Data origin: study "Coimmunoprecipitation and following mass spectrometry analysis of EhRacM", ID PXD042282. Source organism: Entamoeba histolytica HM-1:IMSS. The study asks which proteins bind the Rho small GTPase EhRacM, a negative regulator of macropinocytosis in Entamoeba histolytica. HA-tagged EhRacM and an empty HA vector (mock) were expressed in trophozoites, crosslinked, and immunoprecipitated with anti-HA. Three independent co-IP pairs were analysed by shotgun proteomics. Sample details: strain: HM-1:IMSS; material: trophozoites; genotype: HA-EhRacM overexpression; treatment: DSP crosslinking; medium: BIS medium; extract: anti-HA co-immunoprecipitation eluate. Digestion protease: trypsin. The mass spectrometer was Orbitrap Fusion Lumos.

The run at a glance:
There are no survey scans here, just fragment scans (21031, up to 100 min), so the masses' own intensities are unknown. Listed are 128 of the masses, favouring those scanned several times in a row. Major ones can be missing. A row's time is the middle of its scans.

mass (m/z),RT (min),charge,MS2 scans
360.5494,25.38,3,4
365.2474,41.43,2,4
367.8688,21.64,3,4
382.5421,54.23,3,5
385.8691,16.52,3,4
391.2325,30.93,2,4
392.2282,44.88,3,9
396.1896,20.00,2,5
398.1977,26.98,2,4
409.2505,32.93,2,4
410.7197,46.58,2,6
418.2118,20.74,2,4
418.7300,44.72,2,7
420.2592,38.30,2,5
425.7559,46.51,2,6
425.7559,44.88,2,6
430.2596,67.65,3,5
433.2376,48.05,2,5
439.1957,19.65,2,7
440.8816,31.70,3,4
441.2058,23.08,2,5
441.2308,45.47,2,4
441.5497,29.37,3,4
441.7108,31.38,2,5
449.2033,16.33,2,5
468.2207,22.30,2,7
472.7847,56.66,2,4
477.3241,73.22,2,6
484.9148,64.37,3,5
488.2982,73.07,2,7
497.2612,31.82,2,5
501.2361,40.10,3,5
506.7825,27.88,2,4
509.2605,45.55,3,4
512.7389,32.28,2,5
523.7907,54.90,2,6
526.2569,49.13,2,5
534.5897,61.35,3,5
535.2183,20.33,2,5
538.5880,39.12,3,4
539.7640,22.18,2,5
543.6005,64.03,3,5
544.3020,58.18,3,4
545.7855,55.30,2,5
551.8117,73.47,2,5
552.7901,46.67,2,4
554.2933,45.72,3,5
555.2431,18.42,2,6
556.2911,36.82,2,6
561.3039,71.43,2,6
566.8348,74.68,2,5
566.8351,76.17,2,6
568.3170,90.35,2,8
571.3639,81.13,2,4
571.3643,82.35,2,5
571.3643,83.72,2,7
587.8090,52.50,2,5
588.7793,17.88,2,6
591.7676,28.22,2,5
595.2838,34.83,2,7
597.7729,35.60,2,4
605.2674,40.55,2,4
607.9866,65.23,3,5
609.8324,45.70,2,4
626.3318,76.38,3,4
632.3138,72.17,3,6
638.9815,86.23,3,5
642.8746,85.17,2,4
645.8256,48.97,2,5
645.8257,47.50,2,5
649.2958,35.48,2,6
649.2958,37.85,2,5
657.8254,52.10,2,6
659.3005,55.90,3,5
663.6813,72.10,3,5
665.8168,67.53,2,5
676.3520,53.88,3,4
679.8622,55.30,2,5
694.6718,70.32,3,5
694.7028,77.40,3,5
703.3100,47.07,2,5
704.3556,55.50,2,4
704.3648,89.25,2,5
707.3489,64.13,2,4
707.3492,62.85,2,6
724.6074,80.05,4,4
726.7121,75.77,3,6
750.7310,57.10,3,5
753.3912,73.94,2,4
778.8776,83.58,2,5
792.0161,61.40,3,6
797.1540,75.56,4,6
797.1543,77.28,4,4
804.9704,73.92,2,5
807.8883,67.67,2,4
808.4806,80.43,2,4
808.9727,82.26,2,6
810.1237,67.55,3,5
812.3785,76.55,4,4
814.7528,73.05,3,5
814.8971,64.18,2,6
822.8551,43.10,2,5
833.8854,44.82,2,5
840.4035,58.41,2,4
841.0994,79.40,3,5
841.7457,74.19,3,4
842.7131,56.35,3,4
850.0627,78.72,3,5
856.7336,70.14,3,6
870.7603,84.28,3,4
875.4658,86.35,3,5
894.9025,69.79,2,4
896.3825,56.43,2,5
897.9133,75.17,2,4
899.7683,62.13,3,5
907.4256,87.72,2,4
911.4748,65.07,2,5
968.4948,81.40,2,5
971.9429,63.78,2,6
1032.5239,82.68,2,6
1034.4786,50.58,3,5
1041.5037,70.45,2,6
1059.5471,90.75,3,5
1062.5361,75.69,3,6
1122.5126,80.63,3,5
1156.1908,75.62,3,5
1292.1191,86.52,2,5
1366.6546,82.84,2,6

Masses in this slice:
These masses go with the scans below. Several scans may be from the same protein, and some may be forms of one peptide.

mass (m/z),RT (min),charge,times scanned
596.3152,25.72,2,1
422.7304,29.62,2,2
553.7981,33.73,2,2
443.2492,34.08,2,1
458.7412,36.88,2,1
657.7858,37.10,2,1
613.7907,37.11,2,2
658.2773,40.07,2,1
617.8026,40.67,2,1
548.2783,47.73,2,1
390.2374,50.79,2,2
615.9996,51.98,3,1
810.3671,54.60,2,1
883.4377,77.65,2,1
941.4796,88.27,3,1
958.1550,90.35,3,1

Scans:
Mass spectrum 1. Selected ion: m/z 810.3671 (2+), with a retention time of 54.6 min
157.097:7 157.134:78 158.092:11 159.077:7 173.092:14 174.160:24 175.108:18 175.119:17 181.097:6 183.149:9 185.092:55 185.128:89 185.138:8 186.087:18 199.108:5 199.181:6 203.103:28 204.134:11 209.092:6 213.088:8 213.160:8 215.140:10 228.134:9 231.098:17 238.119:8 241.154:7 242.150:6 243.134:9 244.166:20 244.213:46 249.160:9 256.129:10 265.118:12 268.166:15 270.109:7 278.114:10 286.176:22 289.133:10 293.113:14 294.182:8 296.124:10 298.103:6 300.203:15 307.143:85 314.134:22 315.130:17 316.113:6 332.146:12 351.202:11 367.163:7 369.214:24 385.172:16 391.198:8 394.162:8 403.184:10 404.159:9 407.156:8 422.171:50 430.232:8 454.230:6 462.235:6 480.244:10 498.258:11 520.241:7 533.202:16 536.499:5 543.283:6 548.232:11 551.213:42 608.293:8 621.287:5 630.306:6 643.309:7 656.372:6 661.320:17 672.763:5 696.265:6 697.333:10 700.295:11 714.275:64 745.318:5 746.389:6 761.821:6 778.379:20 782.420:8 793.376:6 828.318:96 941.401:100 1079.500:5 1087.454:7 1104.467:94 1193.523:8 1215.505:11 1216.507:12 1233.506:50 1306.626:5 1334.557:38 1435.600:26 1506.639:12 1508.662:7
Fragment assignments: y2 +C(+57.02)K at 307.143; y3 +D at 422.171; y4 +E at 551.213; y5 +Y at 714.275; y6 +N at 828.318; y7 +L at 941.401; y8 +Y at 1104.467; y9 +E at 1233.506; y10 +T at 1334.557; y11 +T at 1435.600; y12 +A at 1506.639; b2 +LA at 185.128; b3 +T at 286.176; y2-H2O at 289.133; y3-H2O at 404.159; y4-H2O at 533.202; y5-H2O at 696.265; y9-H2O at 1215.505; b3-H2O at 268.166; b4-H2O at 369.214; b5-H2O at 498.258; b6-H2O at 661.320; a2 at 157.134; int AT at 173.092; int TT-CO at 175.108; int TT-H2O at 185.092; int TT at 203.103; int TE-H2O at 213.088; int LN at 228.134; int TE at 231.098; int EY-CO at 265.118; int NY at 278.114; int EY at 293.113; int TTE-H2O at 314.134; int TTE at 332.146; int YLN at 391.198; int TEY at 394.162; int ATTE at 403.184; int NYE at 407.156; int EYLN at 520.241; y9-H2O isotope at 1216.507
Peptide: LATTEYLNYEDC(+57.02)K
Assignment confidence: 99%
Other contenders: none in contention
Protein: methionine--tRNA ligase (EHI_079860, C4M2K7)

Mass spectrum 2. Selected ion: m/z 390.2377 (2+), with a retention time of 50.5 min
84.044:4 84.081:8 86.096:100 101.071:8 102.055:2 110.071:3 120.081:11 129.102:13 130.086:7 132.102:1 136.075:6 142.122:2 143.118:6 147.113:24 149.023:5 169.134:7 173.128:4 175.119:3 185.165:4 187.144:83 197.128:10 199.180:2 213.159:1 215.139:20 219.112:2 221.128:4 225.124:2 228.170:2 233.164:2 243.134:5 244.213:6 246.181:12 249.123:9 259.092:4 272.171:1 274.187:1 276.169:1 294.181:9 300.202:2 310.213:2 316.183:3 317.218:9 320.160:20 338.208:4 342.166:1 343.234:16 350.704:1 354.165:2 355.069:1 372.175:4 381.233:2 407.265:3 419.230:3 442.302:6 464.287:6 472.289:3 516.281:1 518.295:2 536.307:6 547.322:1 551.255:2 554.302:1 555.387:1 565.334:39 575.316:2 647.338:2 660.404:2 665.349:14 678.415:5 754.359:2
Fragment assignments: y1 +K at 147.113; y2 +V at 246.181; y3 +A at 317.218; y4 +F at 464.287; y5 +T at 565.334; y6 +L at 678.415; b2 +TL at 215.139; b3 +T at 316.183; y1-H2O at 129.102; y1-NH3 at 130.086; y2-H2O at 228.170; y5-H2O at 547.322; y6-H2O at 660.404; b2-H2O at 197.128; b5-H2O at 516.281; a2 at 187.144; precursor-H2O^2 at 381.233; int FA at 219.112; int TF-CO at 221.128; int TF at 249.123; int TFA at 320.160; int TFAV at 419.230; imm K-NH3 at 84.081; imm L/I at 86.096; imm F at 120.081
Peptide: TLTFAVK
Assignment confidence: 99%
Other contenders: none in contention
Protein: methionine--tRNA ligase (EHI_079860, C4M2K7)

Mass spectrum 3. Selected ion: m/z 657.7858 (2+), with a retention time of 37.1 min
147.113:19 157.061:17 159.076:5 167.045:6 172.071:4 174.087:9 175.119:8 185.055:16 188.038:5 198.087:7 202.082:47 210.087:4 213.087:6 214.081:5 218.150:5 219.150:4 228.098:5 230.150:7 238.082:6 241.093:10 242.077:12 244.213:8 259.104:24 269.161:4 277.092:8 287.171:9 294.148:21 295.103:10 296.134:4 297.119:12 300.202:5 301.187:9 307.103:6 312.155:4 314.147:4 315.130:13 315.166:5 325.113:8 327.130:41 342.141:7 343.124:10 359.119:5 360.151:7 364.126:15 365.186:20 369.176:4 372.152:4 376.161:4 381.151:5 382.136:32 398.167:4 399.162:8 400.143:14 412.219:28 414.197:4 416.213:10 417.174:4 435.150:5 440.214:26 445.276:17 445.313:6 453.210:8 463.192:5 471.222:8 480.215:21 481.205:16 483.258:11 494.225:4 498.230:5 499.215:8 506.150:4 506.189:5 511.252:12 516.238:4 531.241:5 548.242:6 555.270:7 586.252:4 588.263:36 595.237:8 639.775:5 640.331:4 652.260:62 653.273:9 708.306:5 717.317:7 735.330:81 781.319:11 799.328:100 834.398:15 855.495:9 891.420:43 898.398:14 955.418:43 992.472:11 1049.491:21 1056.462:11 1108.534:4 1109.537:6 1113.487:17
Fragment assignments: y1 +K at 147.113; y2 +M(+15.99) at 294.148; y3 +A at 365.186; y4 +D at 480.215; y5 +D at 595.237; y6 +G at 652.260; y7 +F at 799.328; y8 +V at 898.398; y9 +G at 955.418; y10 +T at 1056.462; y11 +G at 1113.487; b2 +SN at 202.082; b3 +G at 259.104; b4 +T at 360.151; b5 +G at 417.174; b6 +V at 516.238; y2-CH4SO at 230.150; y3-CH4SO at 301.187; y4-CH4SO at 416.213; y5-CH4SO at 531.241; y6-CH4SO at 588.263; y7-CH4SO at 735.330; y7-H2O at 781.319; y8-CH4SO at 834.398; y9-CH4SO at 891.420; y10-CH4SO at 992.472; y11-CH4SO at 1049.491; y11-H2O^2 at 548.242; b2-NH3 at 185.055; b3-H2O at 241.093; b3-NH3 at 242.077; b4-H2O at 342.141; b4-NH3 at 343.124; b5-H2O at 399.162; b5-NH3 at 400.143; b6-H2O at 498.230; b6-NH3 at 499.215; a2 at 174.087; int GT at 159.076; int NG at 172.071; int GTGV at 315.166; int GDDA at 359.119; int FGDD at 435.150
Peptide: SNGTGVFGDDAM(+15.99)K
Assignment confidence: 99%
Other contenders: none in contention
Protein: methionine--tRNA ligase (EHI_079860, C4M2K7)

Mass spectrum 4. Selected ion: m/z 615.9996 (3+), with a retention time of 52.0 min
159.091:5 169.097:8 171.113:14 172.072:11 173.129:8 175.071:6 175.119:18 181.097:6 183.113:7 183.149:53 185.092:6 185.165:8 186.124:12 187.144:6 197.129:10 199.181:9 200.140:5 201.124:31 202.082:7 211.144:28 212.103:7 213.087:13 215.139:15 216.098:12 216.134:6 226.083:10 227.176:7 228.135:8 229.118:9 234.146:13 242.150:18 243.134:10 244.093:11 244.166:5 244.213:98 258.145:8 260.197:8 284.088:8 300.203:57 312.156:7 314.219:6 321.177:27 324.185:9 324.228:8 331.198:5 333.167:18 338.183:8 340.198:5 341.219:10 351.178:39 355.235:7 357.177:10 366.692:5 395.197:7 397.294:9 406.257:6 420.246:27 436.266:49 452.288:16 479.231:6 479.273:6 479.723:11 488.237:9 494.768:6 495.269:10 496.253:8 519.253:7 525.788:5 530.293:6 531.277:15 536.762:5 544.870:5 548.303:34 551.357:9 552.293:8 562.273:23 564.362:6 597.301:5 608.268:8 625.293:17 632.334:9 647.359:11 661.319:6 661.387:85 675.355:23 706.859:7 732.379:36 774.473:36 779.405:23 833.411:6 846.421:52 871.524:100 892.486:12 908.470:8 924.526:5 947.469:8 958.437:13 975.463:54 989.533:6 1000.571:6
Fragment assignments: y2 +SK at 234.146; y3 +S at 321.177; y4 +V at 420.246; y5 +Q at 548.303; y6 +I at 661.387; y6^2 at 331.198; y7 +I at 774.473; y8 +P at 871.524; y8^2 at 436.266; y9 +E at 1000.571; b3 +NVH at 351.178; b5 +PN at 562.273; b6 +I at 675.355; b6^2 at 338.183; b7 +G at 732.379; b7^2 at 366.692; b8 +N at 846.421; b9 +E at 975.463; b9^2 at 488.237; b10^2 +P at 536.762; y2-H2O at 216.134; y5-H2O at 530.293; y5-NH3 at 531.277; b3-H2O at 333.167; b9-NH3 at 958.437; b9-H2O^2 at 479.231; b9-NH3^2 at 479.723; a2 at 186.124; a6 at 647.359; a9 at 947.469; int IG at 171.113; int GN at 172.072; int SS at 175.071; int PI-CO at 183.149; int II-CO at 199.181; int NI-CO at 200.140; int PI at 211.144; int PN at 212.103; int NE-CO at 216.098; int NE-H2O at 226.083; int II at 227.176; int NI at 228.135; int IQ at 242.150; int NE at 244.093; int PII at 324.228; int IQV at 341.219; int IIQ at 355.235; int PIIQ at 452.288; int PNIGN at 496.253; int PIIQV at 551.357; int PNIGNE at 625.293
Peptide: NVHPNIGNEPIIQVSSK
Assignment confidence: 99%
Other contenders: none in contention
Protein: Coronin (EHI_122800, C4M5M6)

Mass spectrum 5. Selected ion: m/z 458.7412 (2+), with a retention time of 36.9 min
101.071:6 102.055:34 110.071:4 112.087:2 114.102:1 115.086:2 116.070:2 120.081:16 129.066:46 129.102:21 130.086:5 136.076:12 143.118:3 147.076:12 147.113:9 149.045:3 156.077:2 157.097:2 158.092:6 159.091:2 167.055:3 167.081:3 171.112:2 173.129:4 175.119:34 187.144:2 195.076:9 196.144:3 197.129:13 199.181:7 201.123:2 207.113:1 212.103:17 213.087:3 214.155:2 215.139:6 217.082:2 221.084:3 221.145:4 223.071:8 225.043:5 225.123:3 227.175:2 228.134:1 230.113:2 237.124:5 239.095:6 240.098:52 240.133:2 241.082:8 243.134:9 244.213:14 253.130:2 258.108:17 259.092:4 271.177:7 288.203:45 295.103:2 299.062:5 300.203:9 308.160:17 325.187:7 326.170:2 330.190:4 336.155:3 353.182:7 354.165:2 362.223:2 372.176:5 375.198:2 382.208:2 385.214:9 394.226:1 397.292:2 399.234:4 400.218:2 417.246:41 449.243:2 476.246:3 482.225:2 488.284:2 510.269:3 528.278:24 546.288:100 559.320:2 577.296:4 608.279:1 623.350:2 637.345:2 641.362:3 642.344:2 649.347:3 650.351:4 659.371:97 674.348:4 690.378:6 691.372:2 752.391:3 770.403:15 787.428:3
Fragment assignments: y1 +R at 175.119; y2 +L at 288.203; y3 +E at 417.246; y4 +E at 546.288; y5 +I at 659.371; y5^2 at 330.190; y6 +Q at 787.428; b2 +EQ at 258.108; y1-NH3 at 158.092; y2-NH3 at 271.177; y3-H2O at 399.234; y3-NH3 at 400.218; y4-H2O at 528.278; y5-H2O at 641.362; y5-NH3 at 642.344; y6-NH3 at 770.403; y6-H2O^2 at 385.214; b2-H2O at 240.098; b2-NH3 at 241.082; b3-H2O at 353.182; b3-NH3 at 354.165; b4-H2O at 482.225; a1 at 102.055; a2 at 230.113; int IE-CO at 215.139; int IE-H2O at 225.123; int IE at 243.134; int EE at 259.092; int IEE at 372.176; imm Q at 101.071; imm R-NH3 at 112.087
Peptide: EQIEELR
Assignment confidence: 95%
Other contenders: none in contention
Protein: methionine--tRNA ligase (EHI_079860, C4M2K7)

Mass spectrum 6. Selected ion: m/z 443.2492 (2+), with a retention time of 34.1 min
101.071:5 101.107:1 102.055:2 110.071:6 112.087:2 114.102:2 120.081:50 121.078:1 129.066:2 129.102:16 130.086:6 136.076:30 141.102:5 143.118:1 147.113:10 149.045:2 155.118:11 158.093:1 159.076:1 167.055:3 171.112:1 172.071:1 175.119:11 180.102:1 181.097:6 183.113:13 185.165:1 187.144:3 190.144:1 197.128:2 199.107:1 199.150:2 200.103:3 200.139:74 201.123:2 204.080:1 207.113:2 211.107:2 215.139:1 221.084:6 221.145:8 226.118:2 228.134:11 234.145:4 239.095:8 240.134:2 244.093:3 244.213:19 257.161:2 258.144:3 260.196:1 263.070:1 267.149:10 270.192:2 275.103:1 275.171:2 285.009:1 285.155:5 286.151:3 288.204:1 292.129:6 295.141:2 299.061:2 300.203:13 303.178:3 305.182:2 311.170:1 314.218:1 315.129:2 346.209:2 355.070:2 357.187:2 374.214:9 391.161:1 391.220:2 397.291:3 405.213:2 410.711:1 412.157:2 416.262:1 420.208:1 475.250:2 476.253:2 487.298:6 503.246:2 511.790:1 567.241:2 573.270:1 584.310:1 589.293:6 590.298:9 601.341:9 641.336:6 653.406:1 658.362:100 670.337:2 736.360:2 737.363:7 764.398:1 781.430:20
Fragment assignments: y1 +R at 175.119; y2 +Q at 303.178; y3 +A at 374.214; y4 +L at 487.298; y5 +N at 601.341; y6 +G at 658.362; b2 +NI at 228.134; b3 +G at 285.155; y1-NH3 at 158.093; y2-NH3 at 286.151; y3-NH3 at 357.187; y5-NH3 at 584.310; y6-NH3 at 641.336; b2-NH3 at 211.107; a2 at 200.139; a3 at 257.161; int IG-CO at 143.118; int IG at 171.112; int GN at 172.071; int AQ at 200.103; imm Q at 101.071; imm R-NH3 at 112.087
Peptide: NIGNLAQR
Assignment confidence: 99%
Other contenders: none in contention
Protein: methionine--tRNA ligase (EHI_079860, C4M2K7)
Further peaks fit a co-eluting peptide: FFNEAQK, charge 2, m/z 442.22; its peaks: y1 at 147.113; y2 at 275.171; b2 at 295.141; y3 at 346.209; y4 at 475.250; y5 at 589.293; y6 at 736.360

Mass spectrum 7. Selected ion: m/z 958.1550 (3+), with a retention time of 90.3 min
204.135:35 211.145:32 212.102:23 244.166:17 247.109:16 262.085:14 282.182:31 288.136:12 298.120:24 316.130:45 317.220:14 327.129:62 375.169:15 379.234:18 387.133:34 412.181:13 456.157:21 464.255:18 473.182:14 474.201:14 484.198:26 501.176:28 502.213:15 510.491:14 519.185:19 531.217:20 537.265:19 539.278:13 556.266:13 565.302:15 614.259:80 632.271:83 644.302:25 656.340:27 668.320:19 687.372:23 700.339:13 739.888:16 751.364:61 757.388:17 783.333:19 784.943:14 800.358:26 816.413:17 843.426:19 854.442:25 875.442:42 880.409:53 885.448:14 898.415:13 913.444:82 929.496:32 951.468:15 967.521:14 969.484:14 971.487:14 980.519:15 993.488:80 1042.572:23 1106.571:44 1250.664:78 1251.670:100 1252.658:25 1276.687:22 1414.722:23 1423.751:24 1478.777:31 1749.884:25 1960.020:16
Fragment assignments: y2 +GK at 204.135; y3 +L at 317.220; y4 +M(+15.99) at 464.255; y5 +T at 565.302; y7 +GE at 751.364; y8 +E at 880.409; y9 +L at 993.488; y10 +L at 1106.571; y12 +GL at 1276.687; y13 +F at 1423.751; y16 +PND at 1749.884; y16^2 at 875.442; y18 +PL at 1960.020; y18^2 at 980.519; b4 at 519.185; b5 +L at 632.271; b7 +PA at 800.358; b8 +I at 913.444; y7-CH4SO at 687.372; y8-CH4SO at 816.413; y9-CH4SO at 929.496; y10-CH4SO at 1042.572; y18-H2O^2 at 971.487; b3-H2O at 387.133; b4-H2O at 501.176; b5-H2O at 614.259; b7-NH3 at 783.333; a8 at 885.448; int LP at 211.145; int PN at 212.102; int M(+15.99)N at 262.085; int LPA at 282.182; int PND at 327.129; int M(+15.99)NL at 375.169; int PAIP at 379.234; int PNDF at 474.201; int PNDFG at 531.217; int PLPND at 537.265; int PNDFGL at 644.302
Peptide: EQM(+15.99)NLPAIPLPNDFGLLLEGETM(+15.99)LGK
Assignment confidence: 99%
Other contenders: none in contention
Protein: methionine--tRNA ligase (EHI_079860, C4M2K7)

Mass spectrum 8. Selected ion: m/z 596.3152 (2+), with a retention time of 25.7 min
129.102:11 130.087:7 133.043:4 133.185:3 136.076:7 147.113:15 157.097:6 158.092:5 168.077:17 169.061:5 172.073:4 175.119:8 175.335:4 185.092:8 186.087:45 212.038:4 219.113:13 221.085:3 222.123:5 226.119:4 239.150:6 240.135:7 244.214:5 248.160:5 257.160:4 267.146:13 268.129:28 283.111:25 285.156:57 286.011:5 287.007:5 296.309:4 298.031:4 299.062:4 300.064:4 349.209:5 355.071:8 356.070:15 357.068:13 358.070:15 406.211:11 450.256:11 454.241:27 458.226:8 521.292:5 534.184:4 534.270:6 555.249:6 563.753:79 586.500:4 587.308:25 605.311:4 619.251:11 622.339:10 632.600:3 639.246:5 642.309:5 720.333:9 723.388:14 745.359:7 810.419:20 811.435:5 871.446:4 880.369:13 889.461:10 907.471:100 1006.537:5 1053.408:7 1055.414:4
Fragment assignments: y1 +K at 147.113; y2 +T at 248.160; y3 +T at 349.209; y4 +T at 450.256; y5 +A at 521.292; y6 +T at 622.339; y7 +T at 723.388; y8 +S at 810.419; y9 +P at 907.471; y9^2 at 454.241; y10 +V at 1006.537; b2 +QG at 186.087; b3 +V at 285.156; y1-H2O at 129.102; y1-NH3 at 130.087; y6-NH3 at 605.311; y9-H2O at 889.461; b2-H2O at 168.077; b2-NH3 at 169.061; b3-H2O at 267.146; b3-NH3 at 268.129; a2 at 158.092; a3 at 257.160; precursor-H2O^2 at 587.308; int GV at 157.097; int PS at 185.092; int PSTTA at 458.226
Peptide: QGVPSTTATTTK
Assignment confidence: 99%
Other contenders: none in contention
Protein: methionine--tRNA ligase (EHI_079860, C4M2K7)
Further peaks fit a co-eluting peptide: M(+15.99)YC(+57.02)DAQC(+57.02)VK, charge 2, m/z 595.74; its peaks: y3 at 406.211; y4 at 534.270; y6 at 720.333; y7 at 880.369

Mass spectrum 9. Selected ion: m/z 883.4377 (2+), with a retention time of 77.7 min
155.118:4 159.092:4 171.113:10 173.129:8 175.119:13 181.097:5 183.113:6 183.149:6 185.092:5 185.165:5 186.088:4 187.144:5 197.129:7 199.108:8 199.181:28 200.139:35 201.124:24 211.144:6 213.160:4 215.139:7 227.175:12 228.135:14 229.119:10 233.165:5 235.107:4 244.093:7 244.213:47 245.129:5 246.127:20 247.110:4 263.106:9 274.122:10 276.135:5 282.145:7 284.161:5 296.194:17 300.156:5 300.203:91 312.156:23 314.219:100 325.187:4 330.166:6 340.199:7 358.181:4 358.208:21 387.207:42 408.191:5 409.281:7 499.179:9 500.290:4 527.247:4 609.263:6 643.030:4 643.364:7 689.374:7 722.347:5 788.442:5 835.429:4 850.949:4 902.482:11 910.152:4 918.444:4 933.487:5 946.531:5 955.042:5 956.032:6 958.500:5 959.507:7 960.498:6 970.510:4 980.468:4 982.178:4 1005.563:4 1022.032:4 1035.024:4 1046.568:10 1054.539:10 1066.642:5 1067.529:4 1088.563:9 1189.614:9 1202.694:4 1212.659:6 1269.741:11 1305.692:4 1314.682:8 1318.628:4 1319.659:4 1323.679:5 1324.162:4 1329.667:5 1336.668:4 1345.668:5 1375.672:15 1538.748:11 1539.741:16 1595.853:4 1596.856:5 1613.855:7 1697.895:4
Fragment assignments: y1 +R at 175.119; y5 at 689.374; y6 +V at 788.442; y7 +N at 902.482; y8 +W at 1088.563; y9 +T at 1189.614; y11 +GE at 1375.672; y12 +Y at 1538.748; b2 +NI at 228.135; a2 at 200.139; imm W at 159.092; y12 isotope at 1539.741
Peptide: NIYGETWNVNTWIR
Assignment confidence: 90%
Other contenders: none in contention
Protein: Coronin (EHI_122800, C4M5M6)

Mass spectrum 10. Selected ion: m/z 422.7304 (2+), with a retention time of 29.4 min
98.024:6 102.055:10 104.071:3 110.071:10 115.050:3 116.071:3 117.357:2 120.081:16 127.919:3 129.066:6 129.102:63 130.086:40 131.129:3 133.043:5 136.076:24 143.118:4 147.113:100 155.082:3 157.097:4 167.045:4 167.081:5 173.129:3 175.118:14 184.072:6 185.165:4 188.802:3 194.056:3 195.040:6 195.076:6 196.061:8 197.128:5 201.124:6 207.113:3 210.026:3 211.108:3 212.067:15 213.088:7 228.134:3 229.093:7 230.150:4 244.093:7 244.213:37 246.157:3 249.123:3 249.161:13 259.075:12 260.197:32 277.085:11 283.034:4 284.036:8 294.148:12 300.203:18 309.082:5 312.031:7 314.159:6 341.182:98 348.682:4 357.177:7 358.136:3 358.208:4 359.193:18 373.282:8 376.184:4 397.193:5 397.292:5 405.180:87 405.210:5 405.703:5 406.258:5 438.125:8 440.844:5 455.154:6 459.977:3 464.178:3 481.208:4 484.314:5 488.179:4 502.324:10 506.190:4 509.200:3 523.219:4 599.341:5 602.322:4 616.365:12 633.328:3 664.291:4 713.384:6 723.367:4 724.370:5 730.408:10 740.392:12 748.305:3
Fragment assignments: y1 +K at 147.113; y2 +L at 260.197; y3 +L at 373.282; y4 +E at 502.324; y5 +N at 616.365; y6 +N at 730.408; b2 +NN at 229.093; y1-H2O at 129.102; y1-NH3 at 130.086; y4-H2O at 484.314; y5-NH3 at 599.341; y6-NH3 at 713.384; b2-NH3 at 212.067; b4-NH3 at 455.154; int NEL at 357.177; int NNE at 358.136; imm E at 102.055
Peptide: NNNELLK
Assignment confidence: 99%
Other contenders: none in contention
Protein: methionine--tRNA ligase (EHI_079860, C4M2K7)

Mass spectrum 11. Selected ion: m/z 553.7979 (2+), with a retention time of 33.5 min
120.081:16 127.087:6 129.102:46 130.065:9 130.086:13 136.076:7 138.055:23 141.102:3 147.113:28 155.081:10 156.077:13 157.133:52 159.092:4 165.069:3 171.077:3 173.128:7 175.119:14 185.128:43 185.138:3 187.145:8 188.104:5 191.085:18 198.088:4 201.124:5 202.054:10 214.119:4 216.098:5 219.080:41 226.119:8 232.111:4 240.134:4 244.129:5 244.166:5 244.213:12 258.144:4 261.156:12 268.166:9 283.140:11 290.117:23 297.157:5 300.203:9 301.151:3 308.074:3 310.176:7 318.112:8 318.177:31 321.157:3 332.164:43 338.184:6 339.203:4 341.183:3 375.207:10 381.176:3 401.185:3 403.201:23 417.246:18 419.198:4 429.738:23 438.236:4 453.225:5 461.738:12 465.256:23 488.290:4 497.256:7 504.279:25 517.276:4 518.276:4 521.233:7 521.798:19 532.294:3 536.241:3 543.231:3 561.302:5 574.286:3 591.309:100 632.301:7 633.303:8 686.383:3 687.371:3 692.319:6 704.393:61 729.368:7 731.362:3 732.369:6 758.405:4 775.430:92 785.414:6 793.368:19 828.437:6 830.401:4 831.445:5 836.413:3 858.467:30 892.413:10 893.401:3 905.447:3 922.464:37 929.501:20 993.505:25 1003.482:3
Fragment assignments: y1 +K at 147.113; y2 +N at 261.156; y3 +G at 318.177; y4 +V at 417.246; y5 +S at 504.279; y6 +S at 591.309; y7 +I at 704.393; y8 +A at 775.430; y9 +M(+15.99) at 922.464; y9^2 at 461.738; y10 +A at 993.505; y10^2 at 497.256; b2 +IA at 185.128; b3 +M(+15.99) at 332.164; b4 +A at 403.201; y1-H2O at 129.102; y1-NH3 at 130.086; y2-NH3 at 244.129; y3-NH3 at 301.151; y6-NH3 at 574.286; y7-H2O at 686.383; y7-NH3 at 687.371; y8-NH3 at 758.405; y9-CH4SO at 858.467; y9-NH3 at 905.447; y9-CH4SO^2 at 429.738; y9-NH3^2 at 453.225; y10-CH4SO at 929.501; y10-CH4SO^2 at 465.256; b3-CH4SO at 268.166; b4-CH4SO at 339.203; a2 at 157.133; a4 at 375.207; precursor-CH4SO^2 at 521.798; int IS-CO at 173.128; int AM(+15.99)-CO at 191.085; int IS at 201.124; int AM(+15.99) at 219.080; int AM(+15.99)A at 290.117; int M(+15.99)AIS at 419.198
Peptide: IAM(+15.99)AISSVGNK
Assignment confidence: 99%
Other contenders: none in contention
Protein: methionine--tRNA ligase (EHI_079860, C4M2K7)

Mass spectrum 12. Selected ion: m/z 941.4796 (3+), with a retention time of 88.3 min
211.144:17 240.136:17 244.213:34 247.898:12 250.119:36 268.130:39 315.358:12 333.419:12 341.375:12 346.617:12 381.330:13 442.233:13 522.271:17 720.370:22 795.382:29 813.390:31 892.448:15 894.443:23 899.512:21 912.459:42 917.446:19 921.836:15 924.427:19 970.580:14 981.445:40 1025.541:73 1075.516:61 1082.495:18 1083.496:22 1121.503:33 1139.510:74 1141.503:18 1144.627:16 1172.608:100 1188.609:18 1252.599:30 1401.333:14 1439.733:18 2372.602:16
Fragment assignments: y4 at 522.271; y6 +SW at 795.382; y7 +E at 924.427; y8 +G at 981.445; y9 +T at 1082.495; y10 +G at 1139.510; y11 +L at 1252.599; b4 at 442.233; b7 +FHS at 813.390; b8 +V at 912.459; b9 +L at 1025.541; b10 +F at 1172.608; y8-CH4SO at 917.446; y10-CH4SO at 1075.516; y10-H2O at 1121.503; y11-CH4SO at 1188.609; b8-H2O at 894.443; b13-H2O at 1439.733; b13-H2O^2 at 720.370; y9 isotope at 1083.496
Peptide: DNIVFHSVLFPSTLLGTGESWTM(+15.99)VR
Assignment confidence: 99%
Other contenders: none in contention
Protein: methionine--tRNA ligase (EHI_079860, C4M2K7)

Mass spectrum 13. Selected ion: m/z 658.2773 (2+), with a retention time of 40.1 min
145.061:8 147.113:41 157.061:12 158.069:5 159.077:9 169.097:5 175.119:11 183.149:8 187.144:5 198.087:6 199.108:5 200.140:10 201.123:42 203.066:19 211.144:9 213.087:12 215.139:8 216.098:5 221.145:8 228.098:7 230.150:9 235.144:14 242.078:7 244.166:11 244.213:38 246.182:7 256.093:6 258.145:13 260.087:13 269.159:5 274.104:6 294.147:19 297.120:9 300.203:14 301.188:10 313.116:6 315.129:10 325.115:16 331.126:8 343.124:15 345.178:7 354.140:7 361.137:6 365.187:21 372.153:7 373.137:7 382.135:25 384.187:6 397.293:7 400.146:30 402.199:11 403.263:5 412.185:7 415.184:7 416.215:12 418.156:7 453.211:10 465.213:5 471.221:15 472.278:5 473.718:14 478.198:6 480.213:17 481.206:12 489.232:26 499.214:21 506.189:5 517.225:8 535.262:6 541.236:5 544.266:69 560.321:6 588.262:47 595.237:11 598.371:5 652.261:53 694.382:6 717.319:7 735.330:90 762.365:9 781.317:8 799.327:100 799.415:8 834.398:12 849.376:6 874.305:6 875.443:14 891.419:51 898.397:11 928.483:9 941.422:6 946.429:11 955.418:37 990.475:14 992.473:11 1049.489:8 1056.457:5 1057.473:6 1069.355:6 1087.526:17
Against scan 3, the neutral mass is about 0.98 Da heavier. Shared peaks include scan 3's y3, y4, y5, y6, y7, y8, y9 and y10. Moved by the same mass: scan 3's b2 to 203.066, b3 to 260.087, b4 to 361.137, b5 to 418.156, b6 to 517.225.
Fragment assignments: y1 +K at 147.113; y2 +M(+15.99) at 294.147; y3 +A at 365.187; y4 +D at 480.213; y5 +D at 595.237; y6 +G at 652.261; y7 +F at 799.327; y8 +V at 898.397; y9 +G at 955.418; y10 +T at 1056.457; b2 +SN(+0.98) at 203.066; b3 +G at 260.087; b4 +T at 361.137; b5 +G at 418.156; b6 +V at 517.225; y2-CH4SO at 230.150; y3-CH4SO at 301.188; y4-CH4SO at 416.215; y6-CH4SO at 588.262; y7-CH4SO at 735.330; y7-H2O at 781.317; y8-CH4SO at 834.398; y9-CH4SO at 891.419; y10-CH4SO at 992.473; y11-CH4SO at 1049.489; b3-H2O at 242.078; b4-H2O at 343.124; b5-H2O at 400.146; b6-H2O at 499.214; a6 at 489.232; int GTG-H2O at 198.087; int GTG at 216.098; int N(+0.98)GT-H2O at 256.093; int TGV at 258.145; int N(+0.98)GT at 274.104; int N(+0.98)GTG at 331.126
Peptide: SN(+0.98)GTGVFGDDAM(+15.99)K
Assignment confidence: 99%
Other contenders: none in contention
Protein: methionine--tRNA ligase (EHI_079860, C4M2K7)

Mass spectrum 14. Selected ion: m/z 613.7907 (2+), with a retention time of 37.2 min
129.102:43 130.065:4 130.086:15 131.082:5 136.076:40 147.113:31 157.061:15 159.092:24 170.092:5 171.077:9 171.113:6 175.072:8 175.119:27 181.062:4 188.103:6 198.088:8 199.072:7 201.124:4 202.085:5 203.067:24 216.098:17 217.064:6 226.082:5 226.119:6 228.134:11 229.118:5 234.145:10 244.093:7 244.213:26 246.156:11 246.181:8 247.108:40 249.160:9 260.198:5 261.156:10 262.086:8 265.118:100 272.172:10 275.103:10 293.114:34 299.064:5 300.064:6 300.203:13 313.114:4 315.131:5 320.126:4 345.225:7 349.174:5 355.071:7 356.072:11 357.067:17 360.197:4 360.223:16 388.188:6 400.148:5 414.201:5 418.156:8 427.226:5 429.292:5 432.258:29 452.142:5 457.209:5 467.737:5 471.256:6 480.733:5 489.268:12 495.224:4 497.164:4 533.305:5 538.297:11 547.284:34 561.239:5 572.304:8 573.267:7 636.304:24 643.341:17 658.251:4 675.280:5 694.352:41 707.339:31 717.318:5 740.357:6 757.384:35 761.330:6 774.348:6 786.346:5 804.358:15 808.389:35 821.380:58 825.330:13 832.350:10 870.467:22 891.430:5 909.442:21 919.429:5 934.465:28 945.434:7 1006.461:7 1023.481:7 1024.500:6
Fragment assignments: y1 +K at 147.113; y2 +V at 246.181; y3 +N at 360.223; y4 +E at 489.268; y5 +M(+15.99) at 636.304; y6 +A at 707.339; y7 +N at 821.380; y8 +L at 934.465; y8^2 at 467.737; b2 +EY at 293.114; y1-H2O at 129.102; y1-NH3 at 130.086; y4-H2O at 471.256; y5-CH4SO at 572.304; y6-CH4SO at 643.341; y7-CH4SO at 757.384; y7-NH3 at 804.358; y8-CH4SO at 870.467; b2-H2O at 275.103; b3-H2O at 388.188; b5-H2O at 573.267; a2 at 265.118; imm Y at 136.076
Peptide: EYLNAM(+15.99)ENVK
Assignment confidence: 99%
Other contenders: none in contention
Protein: methionine--tRNA ligase (EHI_079860, C4M2K7)

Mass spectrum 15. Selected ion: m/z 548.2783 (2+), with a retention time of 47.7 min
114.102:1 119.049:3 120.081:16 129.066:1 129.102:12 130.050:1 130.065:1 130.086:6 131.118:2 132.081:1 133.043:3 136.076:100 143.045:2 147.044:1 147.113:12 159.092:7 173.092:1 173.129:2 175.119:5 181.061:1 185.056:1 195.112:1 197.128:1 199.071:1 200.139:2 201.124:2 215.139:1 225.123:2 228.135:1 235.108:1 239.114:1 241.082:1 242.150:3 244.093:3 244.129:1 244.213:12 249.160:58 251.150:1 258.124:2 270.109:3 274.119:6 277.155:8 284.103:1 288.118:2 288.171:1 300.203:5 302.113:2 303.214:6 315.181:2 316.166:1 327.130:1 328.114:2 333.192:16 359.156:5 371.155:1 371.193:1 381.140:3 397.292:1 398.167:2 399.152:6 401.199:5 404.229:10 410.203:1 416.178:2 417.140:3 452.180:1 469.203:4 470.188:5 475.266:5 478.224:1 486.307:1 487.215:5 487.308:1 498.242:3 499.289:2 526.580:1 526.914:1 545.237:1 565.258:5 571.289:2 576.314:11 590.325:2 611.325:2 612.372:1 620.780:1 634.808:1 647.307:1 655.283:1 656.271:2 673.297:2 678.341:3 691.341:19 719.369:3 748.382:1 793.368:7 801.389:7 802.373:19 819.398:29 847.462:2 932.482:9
Fragment assignments: y1 +K at 147.113; y2 +W at 333.192; y3 +A at 404.229; y4 +A at 475.266; y5 +T at 576.314; y6 +D at 691.341; y7 +Q at 819.398; y7^2 at 410.203; y8 +L at 932.482; b2 +YL at 277.155; y1-H2O at 129.102; y1-NH3 at 130.086; y2-H2O at 315.181; y2-NH3 at 316.166; y7-H2O at 801.389; y7-NH3 at 802.373; y7-H2O^2 at 401.199; a2 at 249.160; int TA at 173.092; int LQ at 242.150; int QD at 244.093; int TAA at 244.129; int AW at 258.124; int DTA-H2O at 270.109; int DTA at 288.118; int DTAA at 359.156; int QDTA at 416.178; imm Y at 136.076; imm W at 159.092
Peptide: YLQDTAAWK
Assignment confidence: 99%
Other contenders: none in contention
Protein: methionine--tRNA ligase (EHI_079860, C4M2K7)

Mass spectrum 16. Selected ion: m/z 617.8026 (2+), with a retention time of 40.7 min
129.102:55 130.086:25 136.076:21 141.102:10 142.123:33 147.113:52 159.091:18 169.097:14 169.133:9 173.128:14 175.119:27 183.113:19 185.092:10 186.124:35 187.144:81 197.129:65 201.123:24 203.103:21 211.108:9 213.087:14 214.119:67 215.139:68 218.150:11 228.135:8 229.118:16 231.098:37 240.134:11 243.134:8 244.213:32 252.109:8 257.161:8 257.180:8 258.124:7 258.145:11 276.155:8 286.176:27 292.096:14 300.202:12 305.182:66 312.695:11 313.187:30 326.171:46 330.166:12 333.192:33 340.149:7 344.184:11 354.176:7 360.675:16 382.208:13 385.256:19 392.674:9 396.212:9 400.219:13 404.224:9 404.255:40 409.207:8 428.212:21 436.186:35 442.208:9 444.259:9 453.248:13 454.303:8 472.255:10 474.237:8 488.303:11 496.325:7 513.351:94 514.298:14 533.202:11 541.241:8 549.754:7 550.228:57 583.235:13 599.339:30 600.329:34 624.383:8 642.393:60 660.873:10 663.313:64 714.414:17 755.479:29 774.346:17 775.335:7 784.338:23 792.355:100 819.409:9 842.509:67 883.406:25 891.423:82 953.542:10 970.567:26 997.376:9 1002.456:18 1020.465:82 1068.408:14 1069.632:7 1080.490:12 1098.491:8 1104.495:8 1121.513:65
Fragment assignments: y1 +K at 147.113; y2 +E at 276.155; y3 +C(+57.02) at 436.186; y4 +N at 550.228; y5 +L at 663.313; y6 +E at 792.355; y7 +V at 891.423; y8 +E at 1020.465; y9 +T at 1121.513; b2 +IT at 215.139; b3 +E at 344.184; y1-H2O at 129.102; y1-NH3 at 130.086; y2-H2O at 258.145; y4-NH3 at 533.202; y6-H2O at 774.346; y6-NH3 at 775.335; y8-H2O at 1002.456; y9-NH3 at 1104.495; b2-H2O at 197.129; b3-H2O at 326.171; a2 at 187.144; int TEV at 330.166
Peptide: ITEVELNC(+57.02)EK
Assignment confidence: 99%
Other contenders: none in contention
Protein: methionine--tRNA ligase (EHI_079860, C4M2K7)
Further peaks fit a co-eluting peptide: SGM(+15.99)LQHNVQSIEPLRK, charge 3, m/z 618.33; its peaks: b3 at 292.096; y4 at 513.351; y5 at 642.393; y6 at 755.479; b7 at 784.338; y7 at 842.509; b8 at 883.406; y8 at 970.567; y9 at 1069.632

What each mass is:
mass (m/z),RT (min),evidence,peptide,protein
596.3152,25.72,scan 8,QGVPSTTATTTK,methionine--tRNA ligase (C4M2K7)
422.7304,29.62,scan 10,NNNELLK,methionine--tRNA ligase (C4M2K7)
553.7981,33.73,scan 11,IAM(+15.99)AISSVGNK,methionine--tRNA ligase (C4M2K7)
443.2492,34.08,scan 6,NIGNLAQR,methionine--tRNA ligase (C4M2K7)
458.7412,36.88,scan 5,EQIEELR,methionine--tRNA ligase (C4M2K7)
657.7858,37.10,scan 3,SNGTGVFGDDAM(+15.99)K,methionine--tRNA ligase (C4M2K7)
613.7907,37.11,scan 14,EYLNAM(+15.99)ENVK,methionine--tRNA ligase (C4M2K7)
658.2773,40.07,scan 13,SN(+0.98)GTGVFGDDAM(+15.99)K,methionine--tRNA ligase (C4M2K7)
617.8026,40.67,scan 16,ITEVELNC(+57.02)EK,methionine--tRNA ligase (C4M2K7)
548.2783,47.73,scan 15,YLQDTAAWK,methionine--tRNA ligase (C4M2K7)
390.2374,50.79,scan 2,TLTFAVK,methionine--tRNA ligase (C4M2K7)
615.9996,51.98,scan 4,NVHPNIGNEPIIQVSSK,Coronin (C4M5M6)
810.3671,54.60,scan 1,LATTEYLNYEDC(+57.02)K,methionine--tRNA ligase (C4M2K7)
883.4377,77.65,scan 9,NIYGETWNVNTWIR,Coronin (C4M5M6)
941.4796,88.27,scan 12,DNIVFHSVLFPSTLLGTGESWTM(+15.99)VR,methionine--tRNA ligase (C4M2K7)
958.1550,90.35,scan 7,EQM(+15.99)NLPAIPLPNDFGLLLEGETM(+15.99)LGK,methionine--tRNA ligase (C4M2K7)

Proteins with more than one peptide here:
- Scans 1, 2, 3, 5, 6, 7, 8, 10, 11, 12, 13, 14, 15 and 16: 13 peptides of methionine--tRNA ligase (EHI_079860, C4M2K7). These scans cover residues 304-328, 330-342, 346-358, 391-412, 425-434, 442-451, 458-477, 517-542, 553-559 and 566-577 of its 754 residues.
- Scans 4 and 9: 2 peptides of Coronin (EHI_122800, C4M5M6). These scans cover residues 24-54 of its 1602 residues.